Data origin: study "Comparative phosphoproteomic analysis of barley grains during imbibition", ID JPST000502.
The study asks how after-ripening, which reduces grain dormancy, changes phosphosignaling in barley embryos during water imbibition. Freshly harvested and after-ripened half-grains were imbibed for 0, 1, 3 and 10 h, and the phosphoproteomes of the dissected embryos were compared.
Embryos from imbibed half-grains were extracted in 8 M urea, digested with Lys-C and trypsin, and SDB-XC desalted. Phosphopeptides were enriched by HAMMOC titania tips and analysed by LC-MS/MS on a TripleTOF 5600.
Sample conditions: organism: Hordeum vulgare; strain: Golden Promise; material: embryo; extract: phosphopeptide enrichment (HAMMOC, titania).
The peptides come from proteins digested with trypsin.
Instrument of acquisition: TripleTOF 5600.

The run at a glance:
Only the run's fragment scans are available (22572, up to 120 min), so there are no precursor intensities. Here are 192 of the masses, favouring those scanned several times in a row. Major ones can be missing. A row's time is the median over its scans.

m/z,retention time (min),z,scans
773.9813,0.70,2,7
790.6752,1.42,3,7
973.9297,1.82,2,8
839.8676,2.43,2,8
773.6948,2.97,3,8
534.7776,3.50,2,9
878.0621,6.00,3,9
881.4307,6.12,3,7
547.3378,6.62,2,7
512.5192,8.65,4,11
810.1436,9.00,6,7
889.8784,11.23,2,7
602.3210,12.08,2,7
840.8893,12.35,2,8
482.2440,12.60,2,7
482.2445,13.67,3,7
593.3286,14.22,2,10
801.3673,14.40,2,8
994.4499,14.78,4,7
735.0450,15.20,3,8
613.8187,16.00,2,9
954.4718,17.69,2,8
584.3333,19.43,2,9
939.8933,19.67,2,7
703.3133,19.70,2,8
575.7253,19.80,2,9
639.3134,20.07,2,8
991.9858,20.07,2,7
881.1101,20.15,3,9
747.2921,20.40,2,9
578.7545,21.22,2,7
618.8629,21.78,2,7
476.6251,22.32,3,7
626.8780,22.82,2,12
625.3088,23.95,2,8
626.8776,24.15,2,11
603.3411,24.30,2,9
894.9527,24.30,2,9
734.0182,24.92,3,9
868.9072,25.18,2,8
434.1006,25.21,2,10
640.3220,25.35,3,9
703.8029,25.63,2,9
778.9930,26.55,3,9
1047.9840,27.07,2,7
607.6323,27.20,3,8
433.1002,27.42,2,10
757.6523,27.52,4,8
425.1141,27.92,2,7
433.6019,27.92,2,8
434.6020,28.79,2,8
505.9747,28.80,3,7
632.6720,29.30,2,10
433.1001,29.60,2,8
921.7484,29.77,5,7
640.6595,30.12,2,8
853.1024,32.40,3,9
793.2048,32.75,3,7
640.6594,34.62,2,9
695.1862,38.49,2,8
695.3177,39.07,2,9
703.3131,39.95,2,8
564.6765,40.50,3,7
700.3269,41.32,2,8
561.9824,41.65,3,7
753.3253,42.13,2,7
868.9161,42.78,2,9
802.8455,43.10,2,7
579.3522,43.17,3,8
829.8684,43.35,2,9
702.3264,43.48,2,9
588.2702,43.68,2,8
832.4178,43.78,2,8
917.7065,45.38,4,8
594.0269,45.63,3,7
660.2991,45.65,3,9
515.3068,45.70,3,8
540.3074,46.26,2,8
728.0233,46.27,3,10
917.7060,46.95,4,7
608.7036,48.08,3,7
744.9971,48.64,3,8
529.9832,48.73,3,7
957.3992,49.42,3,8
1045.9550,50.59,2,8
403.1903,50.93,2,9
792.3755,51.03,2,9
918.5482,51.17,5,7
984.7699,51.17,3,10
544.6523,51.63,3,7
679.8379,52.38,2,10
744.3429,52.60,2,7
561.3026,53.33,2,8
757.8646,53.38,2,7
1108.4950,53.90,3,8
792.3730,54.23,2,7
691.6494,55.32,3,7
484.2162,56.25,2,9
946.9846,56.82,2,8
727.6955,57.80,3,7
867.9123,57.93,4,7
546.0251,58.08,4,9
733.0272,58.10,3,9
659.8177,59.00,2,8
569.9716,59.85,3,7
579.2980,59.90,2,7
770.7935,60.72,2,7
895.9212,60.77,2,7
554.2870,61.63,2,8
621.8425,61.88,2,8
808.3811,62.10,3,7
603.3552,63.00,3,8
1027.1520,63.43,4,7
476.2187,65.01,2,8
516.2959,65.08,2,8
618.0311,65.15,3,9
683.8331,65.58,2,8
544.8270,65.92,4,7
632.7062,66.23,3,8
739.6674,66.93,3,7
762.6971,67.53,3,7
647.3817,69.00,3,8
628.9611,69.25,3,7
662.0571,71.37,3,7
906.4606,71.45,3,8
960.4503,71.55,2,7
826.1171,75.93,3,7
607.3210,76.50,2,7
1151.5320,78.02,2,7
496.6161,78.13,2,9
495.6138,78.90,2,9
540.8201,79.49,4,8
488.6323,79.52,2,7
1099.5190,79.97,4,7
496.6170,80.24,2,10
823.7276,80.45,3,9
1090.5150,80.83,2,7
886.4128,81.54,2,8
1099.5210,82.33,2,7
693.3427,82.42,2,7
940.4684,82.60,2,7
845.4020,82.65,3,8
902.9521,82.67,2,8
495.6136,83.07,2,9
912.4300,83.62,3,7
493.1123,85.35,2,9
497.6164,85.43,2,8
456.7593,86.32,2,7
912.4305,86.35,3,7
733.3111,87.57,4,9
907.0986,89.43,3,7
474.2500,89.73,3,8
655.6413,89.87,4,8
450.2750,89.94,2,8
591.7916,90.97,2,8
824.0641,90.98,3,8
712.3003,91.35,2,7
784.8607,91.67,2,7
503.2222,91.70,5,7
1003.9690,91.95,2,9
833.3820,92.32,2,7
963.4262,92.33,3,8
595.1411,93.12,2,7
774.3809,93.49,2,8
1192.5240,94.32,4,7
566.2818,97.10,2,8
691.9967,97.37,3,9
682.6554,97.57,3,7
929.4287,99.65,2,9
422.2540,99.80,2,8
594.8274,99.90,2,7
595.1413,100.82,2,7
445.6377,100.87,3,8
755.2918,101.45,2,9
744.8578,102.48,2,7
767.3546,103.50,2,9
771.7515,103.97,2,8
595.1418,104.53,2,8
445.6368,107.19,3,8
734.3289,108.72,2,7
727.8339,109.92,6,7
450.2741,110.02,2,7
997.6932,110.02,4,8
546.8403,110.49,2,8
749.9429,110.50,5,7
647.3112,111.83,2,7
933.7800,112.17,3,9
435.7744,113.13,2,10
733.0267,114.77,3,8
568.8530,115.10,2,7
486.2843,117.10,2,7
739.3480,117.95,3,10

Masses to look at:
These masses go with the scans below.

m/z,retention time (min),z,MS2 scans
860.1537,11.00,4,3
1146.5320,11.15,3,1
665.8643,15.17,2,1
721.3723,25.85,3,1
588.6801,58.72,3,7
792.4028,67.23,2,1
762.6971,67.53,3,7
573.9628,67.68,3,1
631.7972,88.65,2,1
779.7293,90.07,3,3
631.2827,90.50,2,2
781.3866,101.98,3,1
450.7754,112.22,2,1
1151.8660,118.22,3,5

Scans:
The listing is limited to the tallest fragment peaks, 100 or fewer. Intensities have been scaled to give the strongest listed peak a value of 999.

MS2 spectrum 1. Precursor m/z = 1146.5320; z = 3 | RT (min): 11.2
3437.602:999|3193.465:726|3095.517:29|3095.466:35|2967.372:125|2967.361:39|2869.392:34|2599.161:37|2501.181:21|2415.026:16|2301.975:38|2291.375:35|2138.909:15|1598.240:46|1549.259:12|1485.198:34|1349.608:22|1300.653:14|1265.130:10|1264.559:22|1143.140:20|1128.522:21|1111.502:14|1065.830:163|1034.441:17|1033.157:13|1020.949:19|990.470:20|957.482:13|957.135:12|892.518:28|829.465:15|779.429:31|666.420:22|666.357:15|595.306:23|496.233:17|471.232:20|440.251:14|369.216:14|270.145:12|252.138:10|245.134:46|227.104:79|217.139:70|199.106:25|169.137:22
Matched peaks: int PT = 199.11, a2 = 217.14, int PE = 227.10, b2 = 245.13, int PTA = 270.15, int PTAV = 369.22, int PTAVA = 440.25, b4 = 471.23, int PEPTAV = 595.31, y18-H3PO4^2+ = 1020.95, y17^2+ = 1034.44, y21^2+ = 1264.56, y23-H3PO4^2+ = 1300.65, y23^2+ = 1349.61, y18 = 2138.91, y19 = 2301.98, y20 = 2415.03, y22-H3PO4 = 2501.18, y22 = 2599.16, y26-H3PO4 = 2869.39, y26 = 2967.37, y28-H3PO4 = 3095.52, y28 = 3193.47, precursor = 3437.60
Proposed sequence: LMPEPTAVALLYAQQQQQLM[+15.9949]HDNMGS[+79.9663]GIEK [low]; else LMPEPTAVALLYAQQQQQLMHDNM[+15.9949]GS[+79.9663]GIEK [low]
The fragments leave the site open.

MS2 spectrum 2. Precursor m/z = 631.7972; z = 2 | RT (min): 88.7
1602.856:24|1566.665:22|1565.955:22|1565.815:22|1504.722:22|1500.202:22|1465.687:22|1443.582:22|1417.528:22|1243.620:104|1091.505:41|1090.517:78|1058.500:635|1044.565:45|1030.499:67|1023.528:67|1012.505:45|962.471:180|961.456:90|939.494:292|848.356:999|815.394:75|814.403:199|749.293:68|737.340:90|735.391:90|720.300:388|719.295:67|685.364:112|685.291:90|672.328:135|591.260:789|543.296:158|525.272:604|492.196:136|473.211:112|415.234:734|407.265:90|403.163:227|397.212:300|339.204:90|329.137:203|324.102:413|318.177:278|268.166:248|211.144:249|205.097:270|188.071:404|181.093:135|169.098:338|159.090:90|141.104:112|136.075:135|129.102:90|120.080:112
Matched peaks: imm(Y) = 136.08, int PA-CO = 141.10, imm(W) = 159.09, int PA = 169.10, y1 = 205.10, int PL = 211.14, int PAV = 268.17, y2 = 318.18, b2 = 324.10, int QPL = 339.20, y3 = 415.23, b4 = 492.20, y4 = 543.30, b5 = 591.26, y5 = 672.33, b6 = 720.30, b7 = 848.36, y8 = 939.49, a9 = 1030.50, b9 = 1058.50
Proposed sequence: YC[+57.0215]PAVEQPLW [high]

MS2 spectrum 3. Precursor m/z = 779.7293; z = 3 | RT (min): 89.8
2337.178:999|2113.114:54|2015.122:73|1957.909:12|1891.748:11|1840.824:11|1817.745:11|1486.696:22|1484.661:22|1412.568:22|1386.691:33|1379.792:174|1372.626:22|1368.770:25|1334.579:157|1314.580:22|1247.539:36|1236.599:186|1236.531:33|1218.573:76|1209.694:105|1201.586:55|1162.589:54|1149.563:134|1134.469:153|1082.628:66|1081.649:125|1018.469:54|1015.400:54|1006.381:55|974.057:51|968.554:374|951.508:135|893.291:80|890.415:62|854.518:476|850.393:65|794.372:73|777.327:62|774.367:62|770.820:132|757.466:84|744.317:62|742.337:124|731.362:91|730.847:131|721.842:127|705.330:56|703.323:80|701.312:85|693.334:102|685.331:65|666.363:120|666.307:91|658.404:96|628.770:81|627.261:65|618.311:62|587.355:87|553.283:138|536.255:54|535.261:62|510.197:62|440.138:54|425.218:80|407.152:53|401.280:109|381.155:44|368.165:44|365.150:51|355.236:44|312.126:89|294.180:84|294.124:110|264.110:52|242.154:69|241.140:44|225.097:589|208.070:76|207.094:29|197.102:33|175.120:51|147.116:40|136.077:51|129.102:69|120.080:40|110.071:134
Matched peaks: imm(H) = 110.07, y1 = 175.12, a2 = 197.10, b2 = 225.10, b3-H2O = 294.12, y5^2+ = 294.18, b3 = 312.13, int IQL = 355.24, b4-H2O = 365.15, y3 = 401.28, y5 = 587.36, b12^2+ = 628.77, b14^2+ = 742.34, y7 = 757.47, y8 = 854.52, y9-NH3 = 951.51, y9 = 968.55, b10 = 1015.40, y10 = 1081.65, y11 = 1209.69, y13 = 1379.79, y20-H3PO4 = 2015.12, y20 = 2113.11, precursor = 2337.18
Proposed sequence: SHSATGS[+79.9663]LHGIQLNPVAADILR [low]; else SHSAT[+79.9663]GSLHGIQLNPVAADILR [very low]; else SHS[+79.9663]ATGSLHGIQLNPVAADILR [very low]
The fragments leave the site open.

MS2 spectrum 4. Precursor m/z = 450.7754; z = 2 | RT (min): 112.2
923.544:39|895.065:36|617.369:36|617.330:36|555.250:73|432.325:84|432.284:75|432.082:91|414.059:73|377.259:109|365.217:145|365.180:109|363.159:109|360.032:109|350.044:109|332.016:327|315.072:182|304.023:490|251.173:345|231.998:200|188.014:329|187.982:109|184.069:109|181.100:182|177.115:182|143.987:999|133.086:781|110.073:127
Matched peaks: no assignments
Proposed sequence: unassigned

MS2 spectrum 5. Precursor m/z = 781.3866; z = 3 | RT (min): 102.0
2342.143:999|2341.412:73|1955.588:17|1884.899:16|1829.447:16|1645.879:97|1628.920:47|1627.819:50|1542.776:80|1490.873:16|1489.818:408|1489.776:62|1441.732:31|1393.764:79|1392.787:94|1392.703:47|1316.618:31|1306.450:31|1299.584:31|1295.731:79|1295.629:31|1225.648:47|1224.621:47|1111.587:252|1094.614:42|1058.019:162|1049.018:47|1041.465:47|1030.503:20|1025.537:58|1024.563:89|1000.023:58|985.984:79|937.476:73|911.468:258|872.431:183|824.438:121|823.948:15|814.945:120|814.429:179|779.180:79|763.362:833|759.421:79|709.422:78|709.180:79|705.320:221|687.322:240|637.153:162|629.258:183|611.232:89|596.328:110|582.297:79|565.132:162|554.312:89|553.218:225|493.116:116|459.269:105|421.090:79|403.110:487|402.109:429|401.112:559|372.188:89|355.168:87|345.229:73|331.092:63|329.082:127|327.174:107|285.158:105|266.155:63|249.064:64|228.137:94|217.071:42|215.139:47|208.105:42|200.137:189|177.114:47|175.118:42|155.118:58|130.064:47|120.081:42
Matched peaks: y1 = 175.12, a2 = 200.14, b2 = 228.14, b3 = 285.16, y3 = 345.23, b4-NH3 = 355.17, b4 = 372.19, y4 = 459.27, b6-NH3 = 582.30, y5 = 596.33, y6 = 709.42, y7 = 824.44, y16^2+ = 872.43, y8 = 911.47, y18^2+ = 985.98, y9 = 1024.56, y20-H2O^2+ = 1049.02, y20^2+ = 1058.02, y10 = 1111.59, y12 = 1295.73, y13 = 1392.79, y14 = 1489.82, y16-H3PO4 = 1645.88
Proposed sequence: NLGSNISS[+79.9663]PPALSLSDLHNLGR [medium]; else NLGSNIS[+79.9663]SPPALSLSDLHNLGR [very low]
The fragments leave the site open.

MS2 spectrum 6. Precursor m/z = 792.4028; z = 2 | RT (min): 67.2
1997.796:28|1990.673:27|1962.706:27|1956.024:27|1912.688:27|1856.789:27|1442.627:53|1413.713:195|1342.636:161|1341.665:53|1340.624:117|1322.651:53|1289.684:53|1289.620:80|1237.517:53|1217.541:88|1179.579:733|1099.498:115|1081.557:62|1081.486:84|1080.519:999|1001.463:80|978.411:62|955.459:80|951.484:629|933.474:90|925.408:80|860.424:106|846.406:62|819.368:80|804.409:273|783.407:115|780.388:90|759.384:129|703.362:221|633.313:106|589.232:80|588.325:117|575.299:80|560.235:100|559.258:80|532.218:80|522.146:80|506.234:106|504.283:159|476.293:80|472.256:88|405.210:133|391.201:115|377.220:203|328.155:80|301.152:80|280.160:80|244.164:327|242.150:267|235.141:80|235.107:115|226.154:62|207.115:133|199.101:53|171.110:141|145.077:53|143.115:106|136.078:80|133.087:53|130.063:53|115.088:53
Matched peaks: imm(Y) = 136.08, a2 = 143.12, b2 = 171.11, y2-H2O = 226.15, int AY = 235.11, b3 = 242.15, y2 = 244.16, b4 = 405.21, b5 = 504.28, y6 = 588.33, b6 = 633.31, y7 = 703.36, b7 = 780.39, precursor-H2O^2+ = 783.41, y8 = 804.41, y9-H2O = 933.47, y9 = 951.48, y10 = 1080.52, y11 = 1179.58, b13-H2O = 1322.65, b13 = 1340.62, y12 = 1342.64, y13 = 1413.71
Proposed sequence: GIAYVEFTDGSSLPK [high]

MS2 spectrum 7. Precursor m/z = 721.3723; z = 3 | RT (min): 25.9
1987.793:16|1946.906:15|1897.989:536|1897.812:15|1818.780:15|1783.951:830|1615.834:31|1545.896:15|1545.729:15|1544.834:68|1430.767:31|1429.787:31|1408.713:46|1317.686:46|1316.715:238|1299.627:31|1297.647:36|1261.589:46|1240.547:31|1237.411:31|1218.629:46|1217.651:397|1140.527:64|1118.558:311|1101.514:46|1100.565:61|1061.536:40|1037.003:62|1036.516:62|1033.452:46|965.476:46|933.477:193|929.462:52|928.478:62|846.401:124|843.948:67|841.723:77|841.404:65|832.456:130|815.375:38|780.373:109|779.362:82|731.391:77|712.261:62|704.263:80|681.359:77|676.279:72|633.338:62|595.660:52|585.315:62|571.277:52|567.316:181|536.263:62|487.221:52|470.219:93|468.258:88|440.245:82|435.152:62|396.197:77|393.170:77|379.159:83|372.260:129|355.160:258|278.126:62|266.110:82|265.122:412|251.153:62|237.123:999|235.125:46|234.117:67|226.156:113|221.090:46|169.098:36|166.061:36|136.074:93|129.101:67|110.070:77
Matched peaks: y1-H2O = 129.10, imm(Y) = 136.07, int PA = 169.10, int PK = 226.16, a2 = 237.12, b2 = 265.12, int PAAD = 355.16, y3 = 372.26, b3 = 379.16, int PAADLV = 567.32, y5-NH3 = 585.32, y18^3+ = 633.34, y6 = 731.39, y7 = 832.46, y16^2+ = 843.95, b8 = 846.40, y8 = 933.48, y9 = 1061.54, y10-H2O = 1100.57, y10 = 1118.56, y11 = 1217.65, y12 = 1316.72, y13 = 1429.79, y14 = 1544.83, y15 = 1615.83, y17 = 1783.95, y18 = 1897.99
Proposed sequence: TYNPAADLVVGQTTEETPKK [high]

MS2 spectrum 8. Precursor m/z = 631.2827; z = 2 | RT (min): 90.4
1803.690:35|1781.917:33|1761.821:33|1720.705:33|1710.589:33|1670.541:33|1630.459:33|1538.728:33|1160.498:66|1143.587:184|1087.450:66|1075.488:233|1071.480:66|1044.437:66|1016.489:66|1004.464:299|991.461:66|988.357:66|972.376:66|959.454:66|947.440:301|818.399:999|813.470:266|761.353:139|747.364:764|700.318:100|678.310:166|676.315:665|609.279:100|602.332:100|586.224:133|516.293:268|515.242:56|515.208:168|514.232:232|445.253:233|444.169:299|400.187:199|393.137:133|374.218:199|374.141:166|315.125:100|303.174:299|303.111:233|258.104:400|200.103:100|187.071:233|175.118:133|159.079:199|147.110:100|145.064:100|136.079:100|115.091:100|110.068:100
Matched peaks: a2 = 159.08, y1 = 175.12, b2 = 187.07, int AAG = 200.10, b3 = 258.10, int AAC[+57.0215] = 303.11, y3 = 303.17, b4 = 315.13, y4 = 374.22, b5 = 444.17, y5 = 445.25, b6 = 515.21, y6 = 516.29, y7 = 676.32, y8 = 747.36, y9 = 818.40, y10 = 947.44, y11 = 1004.46, y12 = 1075.49, b13 = 1087.45
Proposed sequence: DAAGEAAC[+57.0215]AAAGAR [high]

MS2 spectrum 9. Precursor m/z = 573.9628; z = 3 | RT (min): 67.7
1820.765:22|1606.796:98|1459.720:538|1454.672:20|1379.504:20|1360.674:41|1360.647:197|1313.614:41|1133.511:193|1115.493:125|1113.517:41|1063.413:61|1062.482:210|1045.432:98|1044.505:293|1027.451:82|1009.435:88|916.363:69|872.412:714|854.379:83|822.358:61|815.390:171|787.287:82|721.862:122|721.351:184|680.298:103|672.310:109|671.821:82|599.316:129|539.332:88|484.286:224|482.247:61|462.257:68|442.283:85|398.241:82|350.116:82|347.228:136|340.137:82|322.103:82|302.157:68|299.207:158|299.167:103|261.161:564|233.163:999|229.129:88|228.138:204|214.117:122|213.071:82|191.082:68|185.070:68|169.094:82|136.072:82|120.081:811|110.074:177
Matched peaks: imm(H) = 110.07, imm(F) = 120.08, int VGG = 214.12, a2 = 233.16, b2 = 261.16, y3 = 347.23, y4 = 484.29, y5 = 599.32, y13-H2O^2+ = 671.82, y13-NH3^2+ = 672.31, y14-H2O^2+ = 721.35, y7 = 815.39, y8 = 872.41, y9 = 1062.48, y10 = 1133.51, y13 = 1360.65, y14 = 1459.72, y15 = 1606.80
Proposed sequence: LFVGGLAW[+3.9949]GTDDHSLK [fairly high]

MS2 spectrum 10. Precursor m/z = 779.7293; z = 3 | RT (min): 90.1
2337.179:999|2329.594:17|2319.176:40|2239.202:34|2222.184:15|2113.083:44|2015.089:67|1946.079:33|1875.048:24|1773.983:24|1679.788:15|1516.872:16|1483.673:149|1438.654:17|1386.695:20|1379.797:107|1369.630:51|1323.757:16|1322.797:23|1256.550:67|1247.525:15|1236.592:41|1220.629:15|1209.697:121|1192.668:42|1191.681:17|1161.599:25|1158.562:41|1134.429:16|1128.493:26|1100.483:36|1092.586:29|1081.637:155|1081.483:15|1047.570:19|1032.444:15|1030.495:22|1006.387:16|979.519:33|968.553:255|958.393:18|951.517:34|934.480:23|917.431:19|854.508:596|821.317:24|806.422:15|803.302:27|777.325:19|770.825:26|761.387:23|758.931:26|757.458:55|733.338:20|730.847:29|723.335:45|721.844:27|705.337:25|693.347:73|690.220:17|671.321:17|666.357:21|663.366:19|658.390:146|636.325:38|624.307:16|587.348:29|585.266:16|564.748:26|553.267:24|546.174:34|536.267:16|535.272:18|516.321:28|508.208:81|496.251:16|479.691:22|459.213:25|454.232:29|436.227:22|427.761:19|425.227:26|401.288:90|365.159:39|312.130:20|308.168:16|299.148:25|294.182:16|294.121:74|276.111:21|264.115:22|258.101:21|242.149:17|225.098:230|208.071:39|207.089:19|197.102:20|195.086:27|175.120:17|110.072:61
Matched peaks: imm(H) = 110.07, y1 = 175.12, int HG = 195.09, a2 = 197.10, b2-H2O = 207.09, b2 = 225.10, int IQ = 242.15, b3-H3PO4 = 294.12, y5^2+ = 294.18, b4-H3PO4 = 365.16, y3 = 401.29, y8^2+ = 427.76, int PVAAD = 454.23, b10-H3PO4^2+ = 459.21, b9^2+ = 479.69, b10^2+ = 508.21, y4 = 516.32, b5-H2O = 546.17, b11^2+ = 564.75, y5 = 587.35, b13-H3PO4^2+ = 636.33, y6 = 658.39, b7-H2O = 690.22, b14-H3PO4^2+ = 693.35, b8-H3PO4 = 723.34, b14-H2O^2+ = 733.34, y7 = 757.46, y14^2+ = 758.93, b8-H2O = 803.30, b8 = 821.32, y8 = 854.51, b10-H3PO4 = 917.43, y9-NH3 = 951.52, b9 = 958.39, y9 = 968.55, b11-H3PO4 = 1030.50, y10 = 1081.64, a11 = 1100.48, b11 = 1128.49, b12-H3PO4 = 1158.56, y11-H2O = 1191.68, y11-NH3 = 1192.67, y11 = 1209.70, b12 = 1256.55, y12 = 1322.80, b13 = 1369.63, y13 = 1379.80, b14 = 1483.67, y14 = 1516.87, b16 = 1679.79, y17 = 1773.98, y18 = 1875.05, y19 = 1946.08, y20-H3PO4 = 2015.09, y20 = 2113.08, precursor = 2337.18
Proposed sequence: SHS[+79.9663]ATGSLHGIQLNPVAADILR [medium]; else SHSAT[+79.9663]GSLHGIQLNPVAADILR [very low]
The fragments leave the site open.

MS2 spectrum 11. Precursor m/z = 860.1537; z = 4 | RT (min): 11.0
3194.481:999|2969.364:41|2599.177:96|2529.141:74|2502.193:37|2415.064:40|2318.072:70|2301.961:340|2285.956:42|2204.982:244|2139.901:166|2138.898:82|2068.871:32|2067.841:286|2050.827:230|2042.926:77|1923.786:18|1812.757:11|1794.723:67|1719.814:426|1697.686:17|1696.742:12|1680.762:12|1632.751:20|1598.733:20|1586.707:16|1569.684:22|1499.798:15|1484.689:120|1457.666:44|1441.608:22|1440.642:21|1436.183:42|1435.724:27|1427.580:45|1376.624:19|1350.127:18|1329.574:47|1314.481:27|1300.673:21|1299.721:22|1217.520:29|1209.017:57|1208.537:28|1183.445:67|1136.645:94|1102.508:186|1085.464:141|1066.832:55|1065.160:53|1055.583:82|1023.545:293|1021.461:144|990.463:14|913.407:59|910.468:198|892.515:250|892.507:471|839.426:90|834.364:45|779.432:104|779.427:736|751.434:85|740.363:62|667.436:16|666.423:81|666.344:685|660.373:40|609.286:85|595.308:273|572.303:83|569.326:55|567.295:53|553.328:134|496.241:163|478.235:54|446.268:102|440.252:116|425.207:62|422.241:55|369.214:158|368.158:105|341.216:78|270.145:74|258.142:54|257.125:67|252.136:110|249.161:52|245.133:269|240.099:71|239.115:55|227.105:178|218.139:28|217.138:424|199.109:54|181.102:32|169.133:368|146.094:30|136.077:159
Matched peaks: imm(Y) = 136.08, a2 = 217.14, a2 M+1 = 218.14, b2 = 245.13, int PTA-H2O = 252.14, y2-H2O = 258.14, int PTA = 270.15, int PTAV = 369.21, int PTAVA = 440.25, y4 = 446.27, int PEPTA = 496.24, y6-H3PO4 = 572.30, int PEPTAV = 595.31, b7 = 740.36, b8 = 839.43, b9 = 910.47, b10 = 1023.55, y28^3+ = 1065.16, y10-H3PO4 = 1085.46, y19-H3PO4^2+ = 1102.51, b11 = 1136.65, y10 = 1183.45, b12 = 1299.72, y11 = 1314.48, y12-H3PO4 = 1329.57, y24-NH3^2+ = 1376.62, y12 = 1427.58, y13-H3PO4 = 1457.67, y15-NH3 = 1794.72, y17-NH3 = 2050.83, y17 = 2067.84, y18 = 2138.90, y18 M+1 = 2139.90, y19 = 2301.96, y20 = 2415.06, y22 = 2599.18
Proposed sequence: LMPEPTAVALLYAQQQQQLMHDNM[+15.9949]GS[+79.9663]GIEK [fairly high]

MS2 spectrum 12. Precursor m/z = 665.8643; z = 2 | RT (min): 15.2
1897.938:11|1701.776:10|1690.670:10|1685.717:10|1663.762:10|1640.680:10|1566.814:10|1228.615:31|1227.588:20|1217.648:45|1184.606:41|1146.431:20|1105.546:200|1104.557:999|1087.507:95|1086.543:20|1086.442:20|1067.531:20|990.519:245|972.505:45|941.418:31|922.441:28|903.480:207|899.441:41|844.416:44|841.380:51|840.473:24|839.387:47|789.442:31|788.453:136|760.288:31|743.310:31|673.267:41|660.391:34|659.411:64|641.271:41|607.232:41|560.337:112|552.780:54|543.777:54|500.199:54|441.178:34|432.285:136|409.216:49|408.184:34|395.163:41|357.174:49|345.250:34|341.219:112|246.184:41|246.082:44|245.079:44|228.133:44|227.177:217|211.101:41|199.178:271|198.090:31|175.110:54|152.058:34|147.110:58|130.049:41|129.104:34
Matched peaks: y1 = 147.11, a2 = 199.18, b2 = 227.18, int IN = 228.13, int DE = 245.08, y2 = 246.18, b3 = 341.22, y3 = 345.25, int EVQ = 357.17, y4 = 432.29, y10-H2O^2+ = 543.78, y10^2+ = 552.78, y5 = 560.34, y6 = 659.41, y7 = 788.45, b8 = 899.44, y8 = 903.48, y9-H2O = 972.51, y9 = 990.52, b10-H2O = 1067.53, y10-H2O = 1086.54, y10-NH3 = 1087.51, y10 = 1104.56, b11 = 1184.61, y11 = 1217.65
Proposed sequence: LINSDEVQSVVK [medium]; else IINSDEVQSVVK [very low]
The sequence fits with Ile and with Leu.

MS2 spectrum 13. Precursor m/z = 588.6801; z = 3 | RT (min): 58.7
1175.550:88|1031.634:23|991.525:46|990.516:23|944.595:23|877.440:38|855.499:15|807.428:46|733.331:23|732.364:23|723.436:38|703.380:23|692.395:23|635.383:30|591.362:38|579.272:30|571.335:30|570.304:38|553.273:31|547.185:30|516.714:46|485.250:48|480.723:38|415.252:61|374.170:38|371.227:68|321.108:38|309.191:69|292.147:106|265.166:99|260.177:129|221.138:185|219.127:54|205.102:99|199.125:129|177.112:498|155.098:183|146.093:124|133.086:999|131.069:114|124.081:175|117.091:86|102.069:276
Matched peaks: no assignments
Proposed sequence: no peptide assigned

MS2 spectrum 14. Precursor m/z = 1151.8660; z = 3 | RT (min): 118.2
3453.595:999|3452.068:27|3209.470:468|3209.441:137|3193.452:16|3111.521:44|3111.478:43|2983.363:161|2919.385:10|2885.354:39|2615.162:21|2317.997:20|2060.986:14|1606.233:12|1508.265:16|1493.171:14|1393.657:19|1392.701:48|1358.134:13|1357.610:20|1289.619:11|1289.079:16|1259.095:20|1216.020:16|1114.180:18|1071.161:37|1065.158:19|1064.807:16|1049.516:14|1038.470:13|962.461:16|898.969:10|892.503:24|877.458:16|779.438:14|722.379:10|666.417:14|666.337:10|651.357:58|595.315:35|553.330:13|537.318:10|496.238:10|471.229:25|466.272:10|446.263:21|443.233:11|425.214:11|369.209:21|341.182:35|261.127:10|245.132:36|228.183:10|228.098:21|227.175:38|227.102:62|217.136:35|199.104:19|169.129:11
Against scan 11, this peptide measures about 15.99 Da heavier. The peaks in common include scan 11's b2 and y4. Moved by the same mass: scan 11's y19 to 2318.00, y22 to 2615.16.
Matched peaks: a2 = 217.14, b2 = 245.13, a4 = 443.23, y4 = 446.26, b4 = 471.23, int PEPTA = 496.24, int PTAVAL = 553.33, y29^3+ = 1114.18, y20^2+ = 1216.02, y22-H3PO4^2+ = 1259.10, y23^2+ = 1357.61, y19 = 2318.00, y22 = 2615.16, y26-H3PO4 = 2885.35, y26-CH4SO = 2919.39, y26 = 2983.36, y28-H3PO4 = 3111.48, y28 = 3209.47, precursor = 3453.60
Proposed sequence: LMPEPTAVALLYAQQQQQLM[+15.9949]HDNM[+15.9949]GS[+79.9663]GIEK [low]

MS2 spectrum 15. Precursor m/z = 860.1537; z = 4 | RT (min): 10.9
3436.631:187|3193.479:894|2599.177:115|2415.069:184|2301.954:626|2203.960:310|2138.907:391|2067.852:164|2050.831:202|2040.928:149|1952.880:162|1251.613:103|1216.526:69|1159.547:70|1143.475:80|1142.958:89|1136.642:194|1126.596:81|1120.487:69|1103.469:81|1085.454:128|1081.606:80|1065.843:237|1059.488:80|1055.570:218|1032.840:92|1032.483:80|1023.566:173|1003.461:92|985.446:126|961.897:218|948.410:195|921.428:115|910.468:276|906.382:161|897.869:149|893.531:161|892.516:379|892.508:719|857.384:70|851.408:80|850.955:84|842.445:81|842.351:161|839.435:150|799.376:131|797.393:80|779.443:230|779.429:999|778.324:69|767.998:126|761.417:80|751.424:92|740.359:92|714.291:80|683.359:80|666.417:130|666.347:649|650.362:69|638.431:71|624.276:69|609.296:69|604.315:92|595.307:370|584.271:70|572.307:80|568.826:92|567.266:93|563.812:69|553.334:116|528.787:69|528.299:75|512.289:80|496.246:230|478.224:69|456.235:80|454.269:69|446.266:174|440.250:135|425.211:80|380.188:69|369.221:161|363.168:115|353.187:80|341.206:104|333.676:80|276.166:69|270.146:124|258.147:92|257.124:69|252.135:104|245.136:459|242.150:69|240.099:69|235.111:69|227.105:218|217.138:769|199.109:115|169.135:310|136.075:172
The same precursor as scan 11 and at about the same time. The peaks in common include that scan's b10, b11, y4, y17, y18, y19, y20 and y22.
Matched peaks: imm(Y) = 136.08, int PT = 199.11, a2 = 217.14, int PE = 227.11, int YA = 235.11, int QL = 242.15, b2 = 245.14, int PTA-H2O = 252.14, int QQ = 257.12, y2-H2O = 258.15, int PTA = 270.15, int YAQ = 363.17, int PTAVA = 440.25, y4 = 446.27, int PTAVAL = 553.33, y6-H3PO4 = 572.31, int PEPTAV = 595.31, y12^2+ = 714.29, b7 = 740.36, y19^3+ = 768.00, y13^2+ = 778.32, b8 = 839.44, y14^2+ = 842.35, y15-H3PO4^2+ = 857.38, y15-NH3^2+ = 897.87, y15^2+ = 906.38, b9 = 910.47, y16-H3PO4^2+ = 921.43, y9-H3PO4 = 948.41, y16-NH3^2+ = 961.90, y17-H3PO4^2+ = 985.45, b10 = 1023.57, y10-H3PO4 = 1085.45, b11 = 1136.64, y19-NH3^2+ = 1142.96, y11-H3PO4 = 1216.53, y18-H3PO4 = 2040.93, y17-NH3 = 2050.83, y17 = 2067.85, y18 = 2138.91, y19-H3PO4 = 2203.96, y19 = 2301.95, y20 = 2415.07, y22 = 2599.18, y28 = 3193.48
Proposed sequence: LMPEPTAVALLYAQQQQQLMHDNM[+15.9949]GS[+79.9663]GIEK [high]

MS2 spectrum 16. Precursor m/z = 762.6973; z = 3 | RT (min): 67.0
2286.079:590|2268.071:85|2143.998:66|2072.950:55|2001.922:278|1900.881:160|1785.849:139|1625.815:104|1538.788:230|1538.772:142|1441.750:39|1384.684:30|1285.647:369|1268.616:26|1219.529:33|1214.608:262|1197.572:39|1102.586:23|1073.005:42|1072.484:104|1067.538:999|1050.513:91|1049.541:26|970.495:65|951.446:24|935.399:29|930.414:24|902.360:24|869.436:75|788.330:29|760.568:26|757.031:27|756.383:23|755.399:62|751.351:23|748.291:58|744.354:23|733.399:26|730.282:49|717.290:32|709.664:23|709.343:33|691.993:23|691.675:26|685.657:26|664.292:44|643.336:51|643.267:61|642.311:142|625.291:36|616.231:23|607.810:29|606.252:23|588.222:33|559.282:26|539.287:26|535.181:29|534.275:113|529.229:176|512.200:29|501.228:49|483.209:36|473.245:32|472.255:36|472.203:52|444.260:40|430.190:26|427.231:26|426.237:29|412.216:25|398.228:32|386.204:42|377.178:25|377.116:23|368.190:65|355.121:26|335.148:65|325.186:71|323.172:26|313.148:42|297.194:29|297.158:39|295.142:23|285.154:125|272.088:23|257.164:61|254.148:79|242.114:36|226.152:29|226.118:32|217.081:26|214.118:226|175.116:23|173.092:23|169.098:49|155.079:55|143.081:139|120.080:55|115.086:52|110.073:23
Matched peaks: imm(H) = 110.07, a2 = 115.09, imm(F) = 120.08, b2 = 143.08, int PG = 155.08, int AT = 173.09, y1 = 175.12, b3 = 214.12, int TD = 217.08, int SPG = 242.11, int PGV = 254.15, b4 = 285.15, y5-NH3^2+ = 313.15, int PGVA = 325.19, y2 = 335.15, b5-H2O = 368.19, b5 = 386.20, int PTNL = 426.24, y3 = 472.20, int PGVAF = 472.26, b6 = 501.23, y4-NH3 = 512.20, y4 = 529.23, y9^2+ = 534.28, y10^2+ = 607.81, y5-NH3 = 625.29, y5 = 642.31, y11^2+ = 643.34, b8-H2O = 730.28, b8 = 748.29, y6 = 755.40, precursor-NH3^3+ = 757.03, y7 = 869.44, b10 = 902.36, y8 = 970.50, y9-H2O = 1049.54, y9-NH3 = 1050.51, y9 = 1067.54, b12 = 1072.48, y10-NH3 = 1197.57, y10 = 1214.61, b13 = 1219.53, y11-NH3 = 1268.62, y11 = 1285.65, y13 = 1441.75, y14 = 1538.79, y15 = 1625.82, y16 = 1785.85, y17 = 1900.88, y18 = 2001.92, y19 = 2072.95, y20 = 2144.00, precursor = 2286.08
Proposed sequence: AAAATDC[+57.0215]SPGVAFPTNLLGHC[+57.0215]R [high]

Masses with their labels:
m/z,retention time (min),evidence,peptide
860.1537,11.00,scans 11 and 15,LMPEPTAVALLYAQQQQQLMHDNM[+15.9949]GS[+79.9663]GIEK
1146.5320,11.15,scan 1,LMPEPTAVALLYAQQQQQLM[+15.9949]HDNMGS[+79.9663]GIEK (site uncertain)
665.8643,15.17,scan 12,LINSDEVQSVVK (I or L uncertain)
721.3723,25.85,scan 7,TYNPAADLVVGQTTEETPKK
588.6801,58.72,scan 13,unknown
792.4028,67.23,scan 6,GIAYVEFTDGSSLPK
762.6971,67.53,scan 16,AAAATDC[+57.0215]SPGVAFPTNLLGHC[+57.0215]R
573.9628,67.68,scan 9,LFVGGLAW[+3.9949]GTDDHSLK
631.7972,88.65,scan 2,YC[+57.0215]PAVEQPLW
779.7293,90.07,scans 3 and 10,SHS[+79.9663]ATGSLHGIQLNPVAADILR (site uncertain)
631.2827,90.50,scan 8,DAAGEAAC[+57.0215]AAAGAR
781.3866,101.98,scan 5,NLGSNISS[+79.9663]PPALSLSDLHNLGR (site uncertain)
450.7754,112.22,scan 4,unknown
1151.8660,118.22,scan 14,LMPEPTAVALLYAQQQQQLM[+15.9949]HDNM[+15.9949]GS[+79.9663]GIEK (uncertain)